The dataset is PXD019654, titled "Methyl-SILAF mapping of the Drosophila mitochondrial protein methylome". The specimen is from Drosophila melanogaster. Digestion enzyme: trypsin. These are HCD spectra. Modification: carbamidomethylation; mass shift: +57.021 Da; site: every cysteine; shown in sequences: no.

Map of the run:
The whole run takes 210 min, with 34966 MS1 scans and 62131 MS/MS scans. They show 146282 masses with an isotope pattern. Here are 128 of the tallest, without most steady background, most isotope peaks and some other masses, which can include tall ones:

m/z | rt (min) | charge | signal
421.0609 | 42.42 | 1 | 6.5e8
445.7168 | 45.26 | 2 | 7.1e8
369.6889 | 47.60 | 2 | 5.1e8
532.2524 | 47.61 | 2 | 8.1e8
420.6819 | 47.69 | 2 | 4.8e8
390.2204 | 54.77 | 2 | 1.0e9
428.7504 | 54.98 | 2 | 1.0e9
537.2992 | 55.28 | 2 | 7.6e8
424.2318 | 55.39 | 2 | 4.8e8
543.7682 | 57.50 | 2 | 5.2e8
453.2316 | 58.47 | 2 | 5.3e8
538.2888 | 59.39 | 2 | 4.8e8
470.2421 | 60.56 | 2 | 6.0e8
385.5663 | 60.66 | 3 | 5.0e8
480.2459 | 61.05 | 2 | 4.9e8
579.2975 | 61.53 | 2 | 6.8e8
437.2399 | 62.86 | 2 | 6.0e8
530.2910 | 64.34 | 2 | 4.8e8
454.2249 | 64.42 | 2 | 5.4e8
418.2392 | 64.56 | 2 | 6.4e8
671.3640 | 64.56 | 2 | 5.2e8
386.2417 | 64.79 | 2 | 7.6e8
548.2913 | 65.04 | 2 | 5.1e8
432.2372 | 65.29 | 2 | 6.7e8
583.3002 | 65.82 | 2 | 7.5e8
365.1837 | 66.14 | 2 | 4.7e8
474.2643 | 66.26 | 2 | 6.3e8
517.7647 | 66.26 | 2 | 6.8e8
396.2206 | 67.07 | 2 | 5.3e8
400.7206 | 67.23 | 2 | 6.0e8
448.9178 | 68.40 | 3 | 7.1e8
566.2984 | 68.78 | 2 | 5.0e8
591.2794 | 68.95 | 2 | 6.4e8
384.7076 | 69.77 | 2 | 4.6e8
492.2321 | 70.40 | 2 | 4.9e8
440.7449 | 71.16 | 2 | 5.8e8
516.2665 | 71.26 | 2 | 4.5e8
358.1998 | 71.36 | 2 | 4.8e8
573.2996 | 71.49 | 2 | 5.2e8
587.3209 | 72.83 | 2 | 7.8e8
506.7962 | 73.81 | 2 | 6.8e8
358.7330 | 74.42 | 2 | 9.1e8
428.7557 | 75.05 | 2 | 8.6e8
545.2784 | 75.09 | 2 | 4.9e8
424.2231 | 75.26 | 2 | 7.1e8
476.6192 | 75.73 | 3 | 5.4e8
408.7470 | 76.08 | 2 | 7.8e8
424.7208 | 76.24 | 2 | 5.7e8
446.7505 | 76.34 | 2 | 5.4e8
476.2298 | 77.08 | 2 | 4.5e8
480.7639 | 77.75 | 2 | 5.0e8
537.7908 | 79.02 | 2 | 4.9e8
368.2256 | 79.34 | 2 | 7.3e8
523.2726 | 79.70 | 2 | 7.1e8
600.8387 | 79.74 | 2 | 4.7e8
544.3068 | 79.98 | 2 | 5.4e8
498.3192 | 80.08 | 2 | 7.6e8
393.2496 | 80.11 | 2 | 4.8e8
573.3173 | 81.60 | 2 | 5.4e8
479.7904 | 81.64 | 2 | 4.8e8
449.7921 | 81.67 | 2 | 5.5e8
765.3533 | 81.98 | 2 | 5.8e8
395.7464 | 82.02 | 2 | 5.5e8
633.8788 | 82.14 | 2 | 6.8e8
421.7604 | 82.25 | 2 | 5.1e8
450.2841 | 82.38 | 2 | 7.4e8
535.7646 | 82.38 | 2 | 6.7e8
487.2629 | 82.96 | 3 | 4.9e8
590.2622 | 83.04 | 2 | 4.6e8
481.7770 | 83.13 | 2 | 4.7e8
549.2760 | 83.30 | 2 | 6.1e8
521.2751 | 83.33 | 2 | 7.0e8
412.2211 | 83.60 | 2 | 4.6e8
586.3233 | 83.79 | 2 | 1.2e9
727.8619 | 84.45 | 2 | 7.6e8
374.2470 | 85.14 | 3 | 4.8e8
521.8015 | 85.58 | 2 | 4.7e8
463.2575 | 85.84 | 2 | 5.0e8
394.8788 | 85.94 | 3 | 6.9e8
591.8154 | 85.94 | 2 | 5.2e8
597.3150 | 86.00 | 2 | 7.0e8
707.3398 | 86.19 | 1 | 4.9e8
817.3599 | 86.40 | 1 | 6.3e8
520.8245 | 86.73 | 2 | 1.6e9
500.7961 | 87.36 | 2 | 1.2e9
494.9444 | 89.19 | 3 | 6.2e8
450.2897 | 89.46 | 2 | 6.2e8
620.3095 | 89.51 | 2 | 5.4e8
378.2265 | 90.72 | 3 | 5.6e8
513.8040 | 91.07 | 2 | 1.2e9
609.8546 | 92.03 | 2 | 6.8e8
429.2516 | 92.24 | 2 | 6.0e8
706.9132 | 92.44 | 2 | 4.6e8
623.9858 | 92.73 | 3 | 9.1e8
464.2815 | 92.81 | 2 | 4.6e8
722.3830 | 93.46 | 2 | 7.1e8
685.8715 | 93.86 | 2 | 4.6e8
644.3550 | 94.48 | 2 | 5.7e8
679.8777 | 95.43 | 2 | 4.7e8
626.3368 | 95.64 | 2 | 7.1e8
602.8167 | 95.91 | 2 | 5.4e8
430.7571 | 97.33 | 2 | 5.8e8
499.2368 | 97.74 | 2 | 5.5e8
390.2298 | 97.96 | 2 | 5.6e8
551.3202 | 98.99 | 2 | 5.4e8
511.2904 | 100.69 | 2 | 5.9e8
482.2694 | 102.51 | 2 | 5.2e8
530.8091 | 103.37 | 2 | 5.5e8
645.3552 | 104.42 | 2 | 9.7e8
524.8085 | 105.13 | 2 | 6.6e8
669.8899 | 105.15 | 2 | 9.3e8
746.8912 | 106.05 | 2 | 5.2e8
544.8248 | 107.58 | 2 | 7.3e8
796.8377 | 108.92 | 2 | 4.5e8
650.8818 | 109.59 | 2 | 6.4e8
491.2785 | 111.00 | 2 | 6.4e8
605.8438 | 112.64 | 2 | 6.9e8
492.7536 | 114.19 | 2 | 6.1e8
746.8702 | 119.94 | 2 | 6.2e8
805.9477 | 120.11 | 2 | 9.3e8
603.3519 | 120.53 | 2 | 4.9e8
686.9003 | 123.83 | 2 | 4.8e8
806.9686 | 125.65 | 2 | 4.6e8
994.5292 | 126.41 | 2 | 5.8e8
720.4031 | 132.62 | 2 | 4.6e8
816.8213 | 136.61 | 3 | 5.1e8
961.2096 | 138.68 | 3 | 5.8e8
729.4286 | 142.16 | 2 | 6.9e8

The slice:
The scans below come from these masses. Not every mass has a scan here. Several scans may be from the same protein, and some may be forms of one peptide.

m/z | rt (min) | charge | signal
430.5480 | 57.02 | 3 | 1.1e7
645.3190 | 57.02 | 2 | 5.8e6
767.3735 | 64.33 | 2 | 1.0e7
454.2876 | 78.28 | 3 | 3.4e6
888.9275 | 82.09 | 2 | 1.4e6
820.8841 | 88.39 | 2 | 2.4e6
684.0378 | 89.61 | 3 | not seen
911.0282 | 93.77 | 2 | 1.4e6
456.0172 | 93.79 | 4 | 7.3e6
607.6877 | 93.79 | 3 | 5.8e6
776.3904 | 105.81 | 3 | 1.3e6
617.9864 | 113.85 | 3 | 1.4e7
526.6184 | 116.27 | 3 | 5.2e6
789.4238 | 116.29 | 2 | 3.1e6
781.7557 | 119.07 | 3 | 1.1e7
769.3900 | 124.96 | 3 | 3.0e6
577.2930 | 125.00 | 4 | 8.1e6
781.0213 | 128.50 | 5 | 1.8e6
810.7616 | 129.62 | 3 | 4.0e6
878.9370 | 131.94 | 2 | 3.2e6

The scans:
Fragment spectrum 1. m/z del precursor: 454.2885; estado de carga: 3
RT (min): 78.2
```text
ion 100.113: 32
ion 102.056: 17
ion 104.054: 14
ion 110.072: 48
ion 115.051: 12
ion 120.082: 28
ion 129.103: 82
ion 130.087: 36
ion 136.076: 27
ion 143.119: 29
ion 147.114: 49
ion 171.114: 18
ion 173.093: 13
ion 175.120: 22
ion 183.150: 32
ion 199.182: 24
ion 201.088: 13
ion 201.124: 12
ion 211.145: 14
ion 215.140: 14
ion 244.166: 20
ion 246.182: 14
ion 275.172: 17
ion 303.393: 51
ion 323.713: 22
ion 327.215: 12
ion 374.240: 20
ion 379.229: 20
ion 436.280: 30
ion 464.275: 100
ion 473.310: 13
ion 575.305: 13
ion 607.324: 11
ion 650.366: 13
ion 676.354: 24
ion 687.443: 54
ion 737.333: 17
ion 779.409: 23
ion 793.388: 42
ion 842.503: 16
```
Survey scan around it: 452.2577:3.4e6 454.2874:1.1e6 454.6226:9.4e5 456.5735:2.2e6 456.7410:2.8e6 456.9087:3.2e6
Peak assignments:
147.114 y1 +K
275.172 y3 +GA
374.240 y4 +V
473.310 y5 +V
687.443 y7 +TI
327.215 b3 +RLG
464.275 b4 +H
129.103 y1-H2O
130.087 y1-NH3
201.124 y2-NH3
379.229 b7-H2O²⁺
436.280 a4
110.072 imm. H
Hits: {"RLGHPLTIVVGAK": "very strong"}
From: Probable proline--tRNA ligase, mitochondrial (ProRS-m, Q86P96)

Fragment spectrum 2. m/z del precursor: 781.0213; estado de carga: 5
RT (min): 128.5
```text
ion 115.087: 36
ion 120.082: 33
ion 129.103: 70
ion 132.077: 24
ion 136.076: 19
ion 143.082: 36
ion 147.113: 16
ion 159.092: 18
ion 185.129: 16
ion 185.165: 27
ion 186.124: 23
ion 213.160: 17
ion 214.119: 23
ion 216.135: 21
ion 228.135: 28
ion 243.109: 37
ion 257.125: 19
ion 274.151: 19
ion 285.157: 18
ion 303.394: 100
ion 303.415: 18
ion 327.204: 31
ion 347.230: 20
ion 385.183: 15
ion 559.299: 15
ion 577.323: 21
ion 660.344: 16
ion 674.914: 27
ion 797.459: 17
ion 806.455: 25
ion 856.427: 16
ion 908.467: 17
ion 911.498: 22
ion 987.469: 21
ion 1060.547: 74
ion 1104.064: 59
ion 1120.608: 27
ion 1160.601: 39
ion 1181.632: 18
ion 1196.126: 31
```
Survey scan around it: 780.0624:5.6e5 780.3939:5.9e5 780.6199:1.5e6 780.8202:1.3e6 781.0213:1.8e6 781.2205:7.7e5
Peak assignments:
347.230 y3 +SKL
577.323 y5 +TE
1060.547 y18²⁺
1104.064 y19²⁺ +S
1160.601 y20²⁺ +I
1196.126 y21²⁺ +A
143.082 b2 +AA
257.125 b3 +N
385.183 b4 +Q
1181.632 b11
115.087 a2
285.157 int. NVA
327.204 int. INV
120.082 imm. F
159.092 imm. W
Hits: {"AANQLTDRPTIINVAISPSSDRKPQSFNWLTESKL picked at isotope +3": "strong"}
From: 2-hydroxyacyl-CoA lyase (Hacl, Q7K3B7)

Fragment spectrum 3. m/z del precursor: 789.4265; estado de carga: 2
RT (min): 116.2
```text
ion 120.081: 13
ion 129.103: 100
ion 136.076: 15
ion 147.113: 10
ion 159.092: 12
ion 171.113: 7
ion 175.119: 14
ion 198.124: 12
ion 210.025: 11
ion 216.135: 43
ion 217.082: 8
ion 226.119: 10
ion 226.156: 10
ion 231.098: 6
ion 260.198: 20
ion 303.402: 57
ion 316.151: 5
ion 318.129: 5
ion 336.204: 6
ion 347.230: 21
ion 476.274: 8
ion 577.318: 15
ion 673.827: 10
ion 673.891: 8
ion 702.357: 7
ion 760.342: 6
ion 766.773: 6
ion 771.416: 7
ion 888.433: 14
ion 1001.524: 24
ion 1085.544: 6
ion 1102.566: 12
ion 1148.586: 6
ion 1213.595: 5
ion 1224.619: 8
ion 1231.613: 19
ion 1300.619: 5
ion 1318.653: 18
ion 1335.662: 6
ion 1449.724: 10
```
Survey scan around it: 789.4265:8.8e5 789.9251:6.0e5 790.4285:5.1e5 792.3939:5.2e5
Peak assignments:
260.198 y2 +KL
347.230 y3 +S
476.274 y4 +E
577.318 y5 +T
1224.619 y10
1449.724 y12 +PQ
226.156 b2 +KP
702.357 b6
888.433 b7 +W
1001.524 b8 +L
1102.566 b9 +T
1231.613 b10 +E
1318.653 b11 +S
1335.662 y11-NH3
336.204 b3-H2O
1085.544 b9-NH3
1213.595 b10-H2O
1300.619 b11-H2O
198.124 int. PQ-CO
216.135 int. SK
217.082 int. ES
226.119 int. PQ
231.098 int. TE
318.129 int. TES
760.342 int. PQSFNW
120.081 imm. F
159.092 imm. W
Hits: {"KPQSFNWLTESKL": "very strong"}
From: 2-hydroxyacyl-CoA lyase (Hacl, Q7K3B7)

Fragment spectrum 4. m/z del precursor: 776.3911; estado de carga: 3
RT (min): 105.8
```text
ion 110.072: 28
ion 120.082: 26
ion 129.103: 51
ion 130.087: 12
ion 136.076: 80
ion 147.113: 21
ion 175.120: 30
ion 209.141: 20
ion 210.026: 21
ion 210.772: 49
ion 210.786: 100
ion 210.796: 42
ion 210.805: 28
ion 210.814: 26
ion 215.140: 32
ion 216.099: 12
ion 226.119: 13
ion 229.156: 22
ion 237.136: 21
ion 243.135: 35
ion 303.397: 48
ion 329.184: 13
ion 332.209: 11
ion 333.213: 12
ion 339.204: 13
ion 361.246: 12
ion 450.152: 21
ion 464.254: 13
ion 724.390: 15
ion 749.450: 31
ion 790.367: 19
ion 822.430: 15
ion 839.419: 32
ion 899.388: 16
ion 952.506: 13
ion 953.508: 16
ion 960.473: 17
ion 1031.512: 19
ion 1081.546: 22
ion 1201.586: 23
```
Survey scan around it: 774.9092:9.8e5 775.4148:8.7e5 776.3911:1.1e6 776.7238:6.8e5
Peak assignments:
147.113 y1 +K
361.246 y3 +TL
724.390 y6 +FSE
839.419 y7 +D
952.506 y8 +L
1081.546 y9 +E
243.135 b2 +LE
129.103 y1-H2O
130.087 y1-NH3
237.136 y4-NH3²⁺
215.140 a2
110.072 imm. H
120.082 imm. F
136.076 imm. Y
953.508 y8 13C
Hits: {"LEVHTSKGETYELDFSETLK picked at isotope +1": "strong"}
From: Probable proline--tRNA ligase, mitochondrial (ProRS-m, Q86P96)

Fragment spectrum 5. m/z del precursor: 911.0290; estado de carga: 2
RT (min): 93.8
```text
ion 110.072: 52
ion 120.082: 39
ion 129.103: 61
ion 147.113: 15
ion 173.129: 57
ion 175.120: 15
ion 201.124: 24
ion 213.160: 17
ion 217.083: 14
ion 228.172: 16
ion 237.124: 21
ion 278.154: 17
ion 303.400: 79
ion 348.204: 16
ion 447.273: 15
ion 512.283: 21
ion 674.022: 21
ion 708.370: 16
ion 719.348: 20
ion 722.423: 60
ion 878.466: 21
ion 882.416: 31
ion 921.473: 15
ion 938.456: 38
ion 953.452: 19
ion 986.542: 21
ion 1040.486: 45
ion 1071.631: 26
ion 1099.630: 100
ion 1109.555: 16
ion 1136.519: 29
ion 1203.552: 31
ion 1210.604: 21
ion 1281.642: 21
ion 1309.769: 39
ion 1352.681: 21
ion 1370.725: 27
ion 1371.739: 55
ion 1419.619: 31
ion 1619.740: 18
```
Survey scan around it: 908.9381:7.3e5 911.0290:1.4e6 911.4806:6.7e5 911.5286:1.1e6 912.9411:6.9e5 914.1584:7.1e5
Peak assignments:
147.113 y1 +K
512.283 y4 +HVE
722.423 y6 +PL
986.542 b10
1099.630 b11 +I
1309.769 b13 +PL
129.103 y1-H2O
278.154 a3
1071.631 a11
348.204 int. PLH
447.273 int. PLHV
110.072 imm. H
Hits: {"YAARPATAALIPLHVEK": "strong"}
From: 2-hydroxyacyl-CoA lyase (Hacl, Q7K3B7)
Likely co-fragmented peptide: VGLAEAATSTVNPTTAYR (2+), giving y1 175.120, y6 708.370, y10 1109.555, y11 1210.604, y12 1281.642, y13 1352.681

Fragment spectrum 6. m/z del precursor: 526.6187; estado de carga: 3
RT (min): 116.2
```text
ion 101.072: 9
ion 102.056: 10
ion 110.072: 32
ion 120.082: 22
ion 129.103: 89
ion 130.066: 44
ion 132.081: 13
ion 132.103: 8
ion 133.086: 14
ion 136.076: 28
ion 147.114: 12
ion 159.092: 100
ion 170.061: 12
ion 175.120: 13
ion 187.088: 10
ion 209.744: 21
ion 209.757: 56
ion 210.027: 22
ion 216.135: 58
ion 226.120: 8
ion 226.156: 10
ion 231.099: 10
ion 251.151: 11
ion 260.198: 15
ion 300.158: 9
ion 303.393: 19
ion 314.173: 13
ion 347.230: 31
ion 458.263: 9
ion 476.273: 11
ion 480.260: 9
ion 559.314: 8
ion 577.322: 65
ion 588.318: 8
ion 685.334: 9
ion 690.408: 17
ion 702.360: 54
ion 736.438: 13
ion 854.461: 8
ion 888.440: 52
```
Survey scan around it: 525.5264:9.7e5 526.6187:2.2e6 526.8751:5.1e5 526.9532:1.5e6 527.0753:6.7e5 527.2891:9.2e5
The same neutral mass as scan 3, in a different charge state and at about the same time. The peaks in common include scan 3's b2, b6, b7, y2, y3, y4 and y5.
Peak assignments:
132.103 y1 +L
260.198 y2 +K
347.230 y3 +S
476.273 y4 +E
577.322 y5 +T
690.408 y6 +L
226.156 b2 +KP
588.318 b5 +QSF
702.360 b6 +N
888.440 b7 +W
458.263 y4-H2O
559.314 y5-H2O
685.334 b6-NH3
216.135 int. SK
226.120 int. PQ
231.099 int. TE
101.072 imm. Q
102.056 imm. E
120.082 imm. F
159.092 imm. W
Hits: {"KPQSFNWLTESKL": "very strong"}
From: 2-hydroxyacyl-CoA lyase (Hacl, Q7K3B7)

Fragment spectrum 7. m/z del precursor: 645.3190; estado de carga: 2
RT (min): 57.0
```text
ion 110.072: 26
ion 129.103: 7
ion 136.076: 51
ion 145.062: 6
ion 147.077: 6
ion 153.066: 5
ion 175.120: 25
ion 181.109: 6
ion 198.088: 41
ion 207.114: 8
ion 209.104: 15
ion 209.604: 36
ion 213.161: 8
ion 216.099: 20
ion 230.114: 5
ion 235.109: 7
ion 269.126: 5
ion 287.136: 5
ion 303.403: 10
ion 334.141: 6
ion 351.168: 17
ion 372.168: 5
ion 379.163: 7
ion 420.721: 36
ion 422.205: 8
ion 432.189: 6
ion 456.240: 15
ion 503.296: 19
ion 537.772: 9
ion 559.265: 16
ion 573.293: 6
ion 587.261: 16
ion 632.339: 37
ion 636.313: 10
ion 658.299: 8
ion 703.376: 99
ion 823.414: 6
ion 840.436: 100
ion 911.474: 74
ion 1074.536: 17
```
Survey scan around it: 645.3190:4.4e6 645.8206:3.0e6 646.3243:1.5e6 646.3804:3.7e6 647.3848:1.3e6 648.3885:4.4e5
Peak assignments:
175.120 y1 +R
503.296 y4 +NTL
632.339 y5 +E
703.376 y6 +A
840.436 y7 +H
420.721 y7²⁺
911.474 y8 +A
456.240 y8²⁺
1074.536 y9 +Y
537.772 y9²⁺
573.293 y10²⁺ +A
145.062 b2 +GS
216.099 b3 +A
379.163 b4 +Y
587.261 b6 +AH
658.299 b7 +A
823.414 y7-NH3
198.088 b3-H2O
432.189 b5-H2O
351.168 a4
559.265 a6
636.313 parent-H2O²⁺
181.109 int. AH-CO
207.114 int. AY-CO
209.104 int. AH
235.109 int. AY
372.168 int. YAH
110.072 imm. H
136.076 imm. Y
Hits: {"GSAYAHAENTLR": "very strong"}
From: 2-hydroxyacyl-CoA lyase (Hacl, Q7K3B7)

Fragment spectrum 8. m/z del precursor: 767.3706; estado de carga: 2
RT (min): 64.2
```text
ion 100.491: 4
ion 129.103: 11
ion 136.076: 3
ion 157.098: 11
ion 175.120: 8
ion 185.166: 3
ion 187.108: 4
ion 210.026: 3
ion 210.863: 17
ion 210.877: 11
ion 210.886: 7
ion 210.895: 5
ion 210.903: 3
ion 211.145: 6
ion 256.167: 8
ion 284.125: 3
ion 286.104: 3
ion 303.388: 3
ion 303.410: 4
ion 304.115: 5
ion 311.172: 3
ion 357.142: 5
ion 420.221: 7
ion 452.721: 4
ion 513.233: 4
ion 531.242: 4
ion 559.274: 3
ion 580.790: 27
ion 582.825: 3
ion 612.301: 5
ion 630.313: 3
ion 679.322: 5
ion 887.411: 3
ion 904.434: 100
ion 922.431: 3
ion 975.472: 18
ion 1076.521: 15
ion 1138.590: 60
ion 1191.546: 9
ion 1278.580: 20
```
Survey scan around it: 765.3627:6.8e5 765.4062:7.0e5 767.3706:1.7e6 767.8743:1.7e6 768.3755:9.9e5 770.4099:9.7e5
Peak assignments:
175.120 y1 +R
420.221 y4 +SSA
679.322 y6 +CV
904.434 y8 +PQ
452.721 y8²⁺
975.472 y9 +A
1076.521 y10 +T
1191.546 y11 +D
1278.580 y12 +S
157.098 b2 +GV
256.167 b3 +V
559.274 b6 +SDT
630.313 b7 +A
887.411 y8-NH3
612.301 b7-H2O
129.103 a2
187.108 int. VS
286.104 int. SDT-H2O
304.115 int. SDT
Hits: {"GVVSDTAPQCVSSAR": "very strong"}
From: 2-hydroxyacyl-CoA lyase (Hacl, Q7K3B7)

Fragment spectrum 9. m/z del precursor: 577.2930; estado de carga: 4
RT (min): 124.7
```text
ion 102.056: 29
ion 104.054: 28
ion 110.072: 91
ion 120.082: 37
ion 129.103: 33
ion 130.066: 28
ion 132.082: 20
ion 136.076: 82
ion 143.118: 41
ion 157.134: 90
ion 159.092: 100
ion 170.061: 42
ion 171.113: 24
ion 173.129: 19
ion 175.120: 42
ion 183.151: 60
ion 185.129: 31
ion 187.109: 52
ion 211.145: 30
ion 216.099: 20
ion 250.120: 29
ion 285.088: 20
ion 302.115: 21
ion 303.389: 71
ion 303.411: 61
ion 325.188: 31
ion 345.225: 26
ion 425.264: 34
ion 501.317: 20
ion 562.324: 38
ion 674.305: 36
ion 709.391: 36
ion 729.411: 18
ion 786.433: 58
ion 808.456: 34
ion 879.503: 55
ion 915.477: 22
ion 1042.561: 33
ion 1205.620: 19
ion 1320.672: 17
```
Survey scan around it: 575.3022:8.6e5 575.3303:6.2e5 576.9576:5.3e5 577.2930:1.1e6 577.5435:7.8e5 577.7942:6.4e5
Peak assignments:
175.120 y1 +R
425.264 y3 +HL
562.324 y4 +H
709.391 y5 +F
808.456 y6 +V
879.503 y7 +A
1042.561 y8 +Y
1205.620 y9 +Y
325.188 int. PLN
102.056 imm. E
104.054 imm. M
110.072 imm. H
120.082 imm. F
136.076 imm. Y
Hits: {"MSLNTETPLNYYAVFHHLR": "strong"}
From: 2-hydroxyacyl-CoA lyase (Hacl, Q7K3B7)

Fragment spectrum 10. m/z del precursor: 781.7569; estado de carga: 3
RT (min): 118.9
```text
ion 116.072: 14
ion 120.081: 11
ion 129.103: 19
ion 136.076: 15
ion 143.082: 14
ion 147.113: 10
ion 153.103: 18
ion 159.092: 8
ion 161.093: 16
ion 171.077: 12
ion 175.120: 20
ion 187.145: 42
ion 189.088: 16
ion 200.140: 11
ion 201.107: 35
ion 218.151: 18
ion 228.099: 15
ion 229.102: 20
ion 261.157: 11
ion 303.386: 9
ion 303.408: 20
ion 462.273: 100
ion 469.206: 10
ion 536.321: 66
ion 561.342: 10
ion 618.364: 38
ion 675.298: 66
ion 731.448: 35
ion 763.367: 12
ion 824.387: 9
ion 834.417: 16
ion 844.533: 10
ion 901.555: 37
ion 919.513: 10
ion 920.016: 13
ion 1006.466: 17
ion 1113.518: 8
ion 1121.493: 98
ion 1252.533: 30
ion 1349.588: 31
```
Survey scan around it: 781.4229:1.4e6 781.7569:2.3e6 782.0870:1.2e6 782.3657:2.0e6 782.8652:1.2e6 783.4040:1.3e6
Peak assignments:
147.113 y1 +K
218.151 y2 +A
462.273 y4 +PF
561.342 y5 +V
618.364 y6 +G
731.448 y7 +I
844.533 y8 +I
901.555 y9 +G
919.513 y17²⁺
189.088 b2 +ST
1113.518 b11
129.103 y1-H2O
200.140 y2-H2O
171.077 b2-H2O
228.099 b3-H2O
161.093 a2
120.081 imm. F
920.016 y17²⁺ 13C
Hits: {"STGSTAPREPEQSLGIIGVPFAK picked at isotope +1": "very strong"}
From: Arginase (Arg, O76895)

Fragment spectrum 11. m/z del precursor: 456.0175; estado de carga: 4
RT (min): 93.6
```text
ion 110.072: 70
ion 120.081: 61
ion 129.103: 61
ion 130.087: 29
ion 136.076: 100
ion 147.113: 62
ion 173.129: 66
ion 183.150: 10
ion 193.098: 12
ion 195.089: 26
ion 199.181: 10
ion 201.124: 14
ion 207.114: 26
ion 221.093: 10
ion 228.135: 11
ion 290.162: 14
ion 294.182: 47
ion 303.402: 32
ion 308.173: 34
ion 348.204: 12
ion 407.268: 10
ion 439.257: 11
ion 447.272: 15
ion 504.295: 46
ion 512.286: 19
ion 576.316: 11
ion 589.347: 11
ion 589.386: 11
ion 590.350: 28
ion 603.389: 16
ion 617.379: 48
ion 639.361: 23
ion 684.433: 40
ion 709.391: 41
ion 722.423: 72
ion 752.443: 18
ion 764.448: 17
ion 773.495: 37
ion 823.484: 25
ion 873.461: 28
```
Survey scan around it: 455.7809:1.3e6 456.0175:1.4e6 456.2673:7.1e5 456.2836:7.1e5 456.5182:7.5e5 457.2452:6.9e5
Same neutral mass as scan 5, at another charge and at about the same time. The peaks in common include scan 5's y1, y4 and y6.
Peak assignments:
147.113 y1 +K
512.286 y4 +HVE
722.423 y6 +PL
873.461 b9
129.103 y1-H2O
130.087 y1-NH3
764.448 b15-H2O²⁺
207.114 a2
348.204 int. PLH
447.272 int. PLHV
576.316 int. PLHVE
110.072 imm. H
136.076 imm. Y
Hits: {"YAARPATAALIPLHVEK": "strong"}
From: 2-hydroxyacyl-CoA lyase (Hacl, Q7K3B7)

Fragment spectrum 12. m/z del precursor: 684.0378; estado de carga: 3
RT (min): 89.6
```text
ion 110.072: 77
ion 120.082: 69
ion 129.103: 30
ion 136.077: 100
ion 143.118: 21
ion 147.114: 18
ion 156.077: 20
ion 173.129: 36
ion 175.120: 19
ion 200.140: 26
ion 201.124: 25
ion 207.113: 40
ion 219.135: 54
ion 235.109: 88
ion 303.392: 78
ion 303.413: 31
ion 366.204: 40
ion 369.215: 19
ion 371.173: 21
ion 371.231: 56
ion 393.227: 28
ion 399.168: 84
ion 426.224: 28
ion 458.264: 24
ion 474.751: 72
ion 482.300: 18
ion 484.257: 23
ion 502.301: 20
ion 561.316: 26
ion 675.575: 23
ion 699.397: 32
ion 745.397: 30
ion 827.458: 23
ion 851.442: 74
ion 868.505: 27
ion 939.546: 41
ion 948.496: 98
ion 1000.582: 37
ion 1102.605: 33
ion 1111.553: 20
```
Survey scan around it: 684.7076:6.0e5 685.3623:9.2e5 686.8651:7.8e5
Peak assignments:
175.120 y1 +R
502.301 y4 +DVI
851.442 y7 +PHD
426.224 y7²⁺
948.496 y8 +P
474.751 y8²⁺
1111.553 y9 +Y
745.397 y13²⁺
393.227 b4
561.316 b6 +PA
868.505 b9 +PPL
939.546 b10 +A
1102.605 b11 +Y
207.113 int. AY-CO
235.109 int. AY
110.072 imm. H
136.077 imm. Y
Hits: {"ALAHPAPPLAYPPHDDVIR": "strong"}
From: 2-hydroxyacyl-CoA lyase (Hacl, Q7K3B7)

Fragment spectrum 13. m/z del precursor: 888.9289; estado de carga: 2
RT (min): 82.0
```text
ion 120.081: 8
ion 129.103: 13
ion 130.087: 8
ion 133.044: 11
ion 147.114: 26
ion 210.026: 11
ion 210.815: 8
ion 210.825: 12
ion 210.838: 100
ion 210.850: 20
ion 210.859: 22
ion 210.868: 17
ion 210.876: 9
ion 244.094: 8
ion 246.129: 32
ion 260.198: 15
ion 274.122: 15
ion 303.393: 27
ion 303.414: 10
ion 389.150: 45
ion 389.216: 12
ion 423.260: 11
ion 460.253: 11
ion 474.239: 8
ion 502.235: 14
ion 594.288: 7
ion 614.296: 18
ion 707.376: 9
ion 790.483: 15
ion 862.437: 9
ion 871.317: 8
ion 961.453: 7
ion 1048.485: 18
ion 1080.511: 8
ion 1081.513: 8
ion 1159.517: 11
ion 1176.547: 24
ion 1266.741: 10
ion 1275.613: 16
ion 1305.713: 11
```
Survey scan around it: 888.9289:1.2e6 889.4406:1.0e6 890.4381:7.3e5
Peak assignments:
147.114 y1 +K
389.216 y4 +GGQ
460.253 y5 +A
961.453 y9
1048.485 y10 +S
1176.547 y11 +Q
1275.613 y12 +V
274.122 b2 +CI
389.150 b3 +D
502.235 b4 +L
129.103 y1-H2O
130.087 y1-NH3
1159.517 y11-NH3
133.044 a1
246.129 a2
474.239 a4
Hits: {"CIDLVQSNMQQAGGQK": "very strong"}
From: Probable proline--tRNA ligase, mitochondrial (ProRS-m, Q86P96)

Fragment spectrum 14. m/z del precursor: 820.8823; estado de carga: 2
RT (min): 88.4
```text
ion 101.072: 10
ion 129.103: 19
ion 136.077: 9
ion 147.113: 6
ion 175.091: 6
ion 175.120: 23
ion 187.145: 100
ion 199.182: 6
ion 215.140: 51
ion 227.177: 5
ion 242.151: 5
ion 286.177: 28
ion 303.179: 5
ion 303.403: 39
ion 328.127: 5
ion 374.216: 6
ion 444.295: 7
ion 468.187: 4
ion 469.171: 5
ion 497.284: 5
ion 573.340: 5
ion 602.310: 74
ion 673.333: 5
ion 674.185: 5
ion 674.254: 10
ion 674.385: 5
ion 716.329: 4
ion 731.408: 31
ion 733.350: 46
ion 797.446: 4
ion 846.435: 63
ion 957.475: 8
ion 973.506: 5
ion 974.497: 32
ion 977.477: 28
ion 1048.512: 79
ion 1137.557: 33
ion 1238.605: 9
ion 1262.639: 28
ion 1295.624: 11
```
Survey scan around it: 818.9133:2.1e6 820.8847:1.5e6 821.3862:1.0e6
Peak assignments:
175.120 y1 +R
303.179 y2 +Q
374.216 y3 +A
602.310 y5 +PM
733.350 y6 +M
846.435 y7 +I
974.497 y8 +Q
1137.557 y9 +Y
1238.605 y10 +T
1295.624 y11 +G
716.329 y6-NH3
957.475 y8-NH3
328.127 b4-H2O
101.072 imm. Q
136.077 imm. Y
Hits: {"SGSNGTYQIMPMAQR": "very strong"}
From: Probable proline--tRNA ligase, mitochondrial (ProRS-m, Q86P96)

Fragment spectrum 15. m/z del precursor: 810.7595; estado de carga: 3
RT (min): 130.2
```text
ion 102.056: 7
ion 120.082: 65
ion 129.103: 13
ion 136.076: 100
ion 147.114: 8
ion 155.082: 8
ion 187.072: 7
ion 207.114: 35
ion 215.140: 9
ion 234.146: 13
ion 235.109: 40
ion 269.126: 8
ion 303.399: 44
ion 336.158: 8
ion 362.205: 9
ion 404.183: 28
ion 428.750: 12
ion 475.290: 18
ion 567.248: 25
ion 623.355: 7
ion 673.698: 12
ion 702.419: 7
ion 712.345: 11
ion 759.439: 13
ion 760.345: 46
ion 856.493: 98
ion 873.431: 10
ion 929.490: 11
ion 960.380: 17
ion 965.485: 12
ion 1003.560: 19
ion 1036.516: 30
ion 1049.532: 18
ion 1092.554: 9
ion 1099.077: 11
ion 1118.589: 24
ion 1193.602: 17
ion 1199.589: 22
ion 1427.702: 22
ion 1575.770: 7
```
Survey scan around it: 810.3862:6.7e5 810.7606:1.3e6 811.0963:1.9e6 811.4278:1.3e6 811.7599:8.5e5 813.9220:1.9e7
Peak assignments:
147.114 y1 +K
234.146 y2 +S
362.205 y3 +Q
475.290 y4 +L
702.419 y6 +NI
759.439 y7 +G
856.493 y8 +P
428.750 y8²⁺
1003.560 y9 +F
1118.589 y10 +D
235.109 b2 +YA
336.158 b3 +T
712.345 b6 +YGR
965.485 b9 +PGV
1199.589 b11 +AY
1427.702 b13 +LD
129.103 y1-H2O
207.114 a2
155.082 int. PG
269.126 int. PGN
623.355 int. PGNILQ
120.082 imm. F
136.076 imm. Y
Hits: {"YATYGRPGVAYLDFPGNILQSK": "very strong"}
From: 2-hydroxyacyl-CoA lyase (Hacl, Q7K3B7)

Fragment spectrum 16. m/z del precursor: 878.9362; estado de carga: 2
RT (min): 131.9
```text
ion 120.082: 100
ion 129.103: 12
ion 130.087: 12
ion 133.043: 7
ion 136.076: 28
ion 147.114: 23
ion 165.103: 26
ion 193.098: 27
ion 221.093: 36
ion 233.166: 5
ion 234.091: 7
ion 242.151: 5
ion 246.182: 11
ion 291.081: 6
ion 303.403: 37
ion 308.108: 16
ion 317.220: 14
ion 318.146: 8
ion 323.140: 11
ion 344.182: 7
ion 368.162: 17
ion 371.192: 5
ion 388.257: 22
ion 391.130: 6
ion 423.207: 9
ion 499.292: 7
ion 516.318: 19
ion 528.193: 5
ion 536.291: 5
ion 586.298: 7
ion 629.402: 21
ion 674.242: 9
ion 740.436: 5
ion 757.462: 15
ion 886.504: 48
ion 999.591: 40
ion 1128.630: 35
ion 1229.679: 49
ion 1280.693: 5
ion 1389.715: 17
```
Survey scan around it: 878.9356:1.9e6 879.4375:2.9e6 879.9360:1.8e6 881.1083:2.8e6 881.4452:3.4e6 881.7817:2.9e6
Peak assignments:
147.114 y1 +K
246.182 y2 +V
317.220 y3 +A
388.257 y4 +A
516.318 y5 +Q
629.402 y6 +L
757.462 y7 +Q
886.504 y8 +E
999.591 y9 +I
1128.630 y10 +E
1229.679 y11 +T
1389.715 y12 +C
221.093 b2 +GY
368.162 b3 +F
528.193 b4 +C
129.103 y1-H2O
130.087 y1-NH3
499.292 y5-NH3
740.436 y7-NH3
193.098 a2
242.151 int. QL
308.108 int. FC
344.182 int. TEI
371.192 int. IEQ
391.130 int. CTE
120.082 imm. F
133.043 imm. C(cam)
136.076 imm. Y
Hits: {"GYFCTEIEQLQAAVK": "very strong"}
From: 2-hydroxyacyl-CoA lyase (Hacl, Q7K3B7)

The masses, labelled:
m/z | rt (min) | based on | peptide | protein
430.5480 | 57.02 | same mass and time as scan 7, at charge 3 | GSAYAHAENTLR | Hacl
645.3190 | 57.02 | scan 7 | GSAYAHAENTLR | Hacl
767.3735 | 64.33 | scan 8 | GVVSDTAPQCVSSAR | Hacl
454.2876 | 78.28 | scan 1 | RLGHPLTIVVGAK | ProRS-m
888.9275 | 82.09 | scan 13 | CIDLVQSNMQQAGGQK | ProRS-m
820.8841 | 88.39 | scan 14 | SGSNGTYQIMPMAQR | ProRS-m
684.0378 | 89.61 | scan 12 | ALAHPAPPLAYPPHDDVIR | Hacl
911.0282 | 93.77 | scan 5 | YAARPATAALIPLHVEK | Hacl
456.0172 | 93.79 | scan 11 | YAARPATAALIPLHVEK | Hacl
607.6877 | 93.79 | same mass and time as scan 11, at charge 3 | YAARPATAALIPLHVEK | Hacl
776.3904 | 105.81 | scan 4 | LEVHTSKGETYELDFSETLK picked at isotope +1 | ProRS-m
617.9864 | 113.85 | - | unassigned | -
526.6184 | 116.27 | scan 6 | KPQSFNWLTESKL | Hacl
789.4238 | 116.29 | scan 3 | KPQSFNWLTESKL | Hacl
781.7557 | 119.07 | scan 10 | STGSTAPREPEQSLGIIGVPFAK picked at isotope +1 | Arg
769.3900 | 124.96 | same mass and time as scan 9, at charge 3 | MSLNTETPLNYYAVFHHLR | Hacl
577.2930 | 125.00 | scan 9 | MSLNTETPLNYYAVFHHLR | Hacl
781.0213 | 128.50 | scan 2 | AANQLTDRPTIINVAISPSSDRKPQSFNWLTESKL picked at isotope +3 | Hacl
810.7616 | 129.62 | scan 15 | YATYGRPGVAYLDFPGNILQSK | Hacl
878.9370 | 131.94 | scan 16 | GYFCTEIEQLQAAVK | Hacl

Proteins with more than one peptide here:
- Scans 1, 4, 13 and 14: 4 peptides of Probable proline--tRNA ligase, mitochondrial (ProRS-m, Q86P96). These scans cover residues 41-55, 60-75, 385-397 and 406-425 of its 458 residues.
- Scans 2, 3, 5, 6, 7, 8, 9, 11, 12, 15 and 16: 9 peptides of 2-hydroxyacyl-CoA lyase (Hacl, Q7K3B7). These scans cover residues 127-143, 147-168, 177-195, 213-224, 242-256, 357-375 and 519-568 of its 568 residues.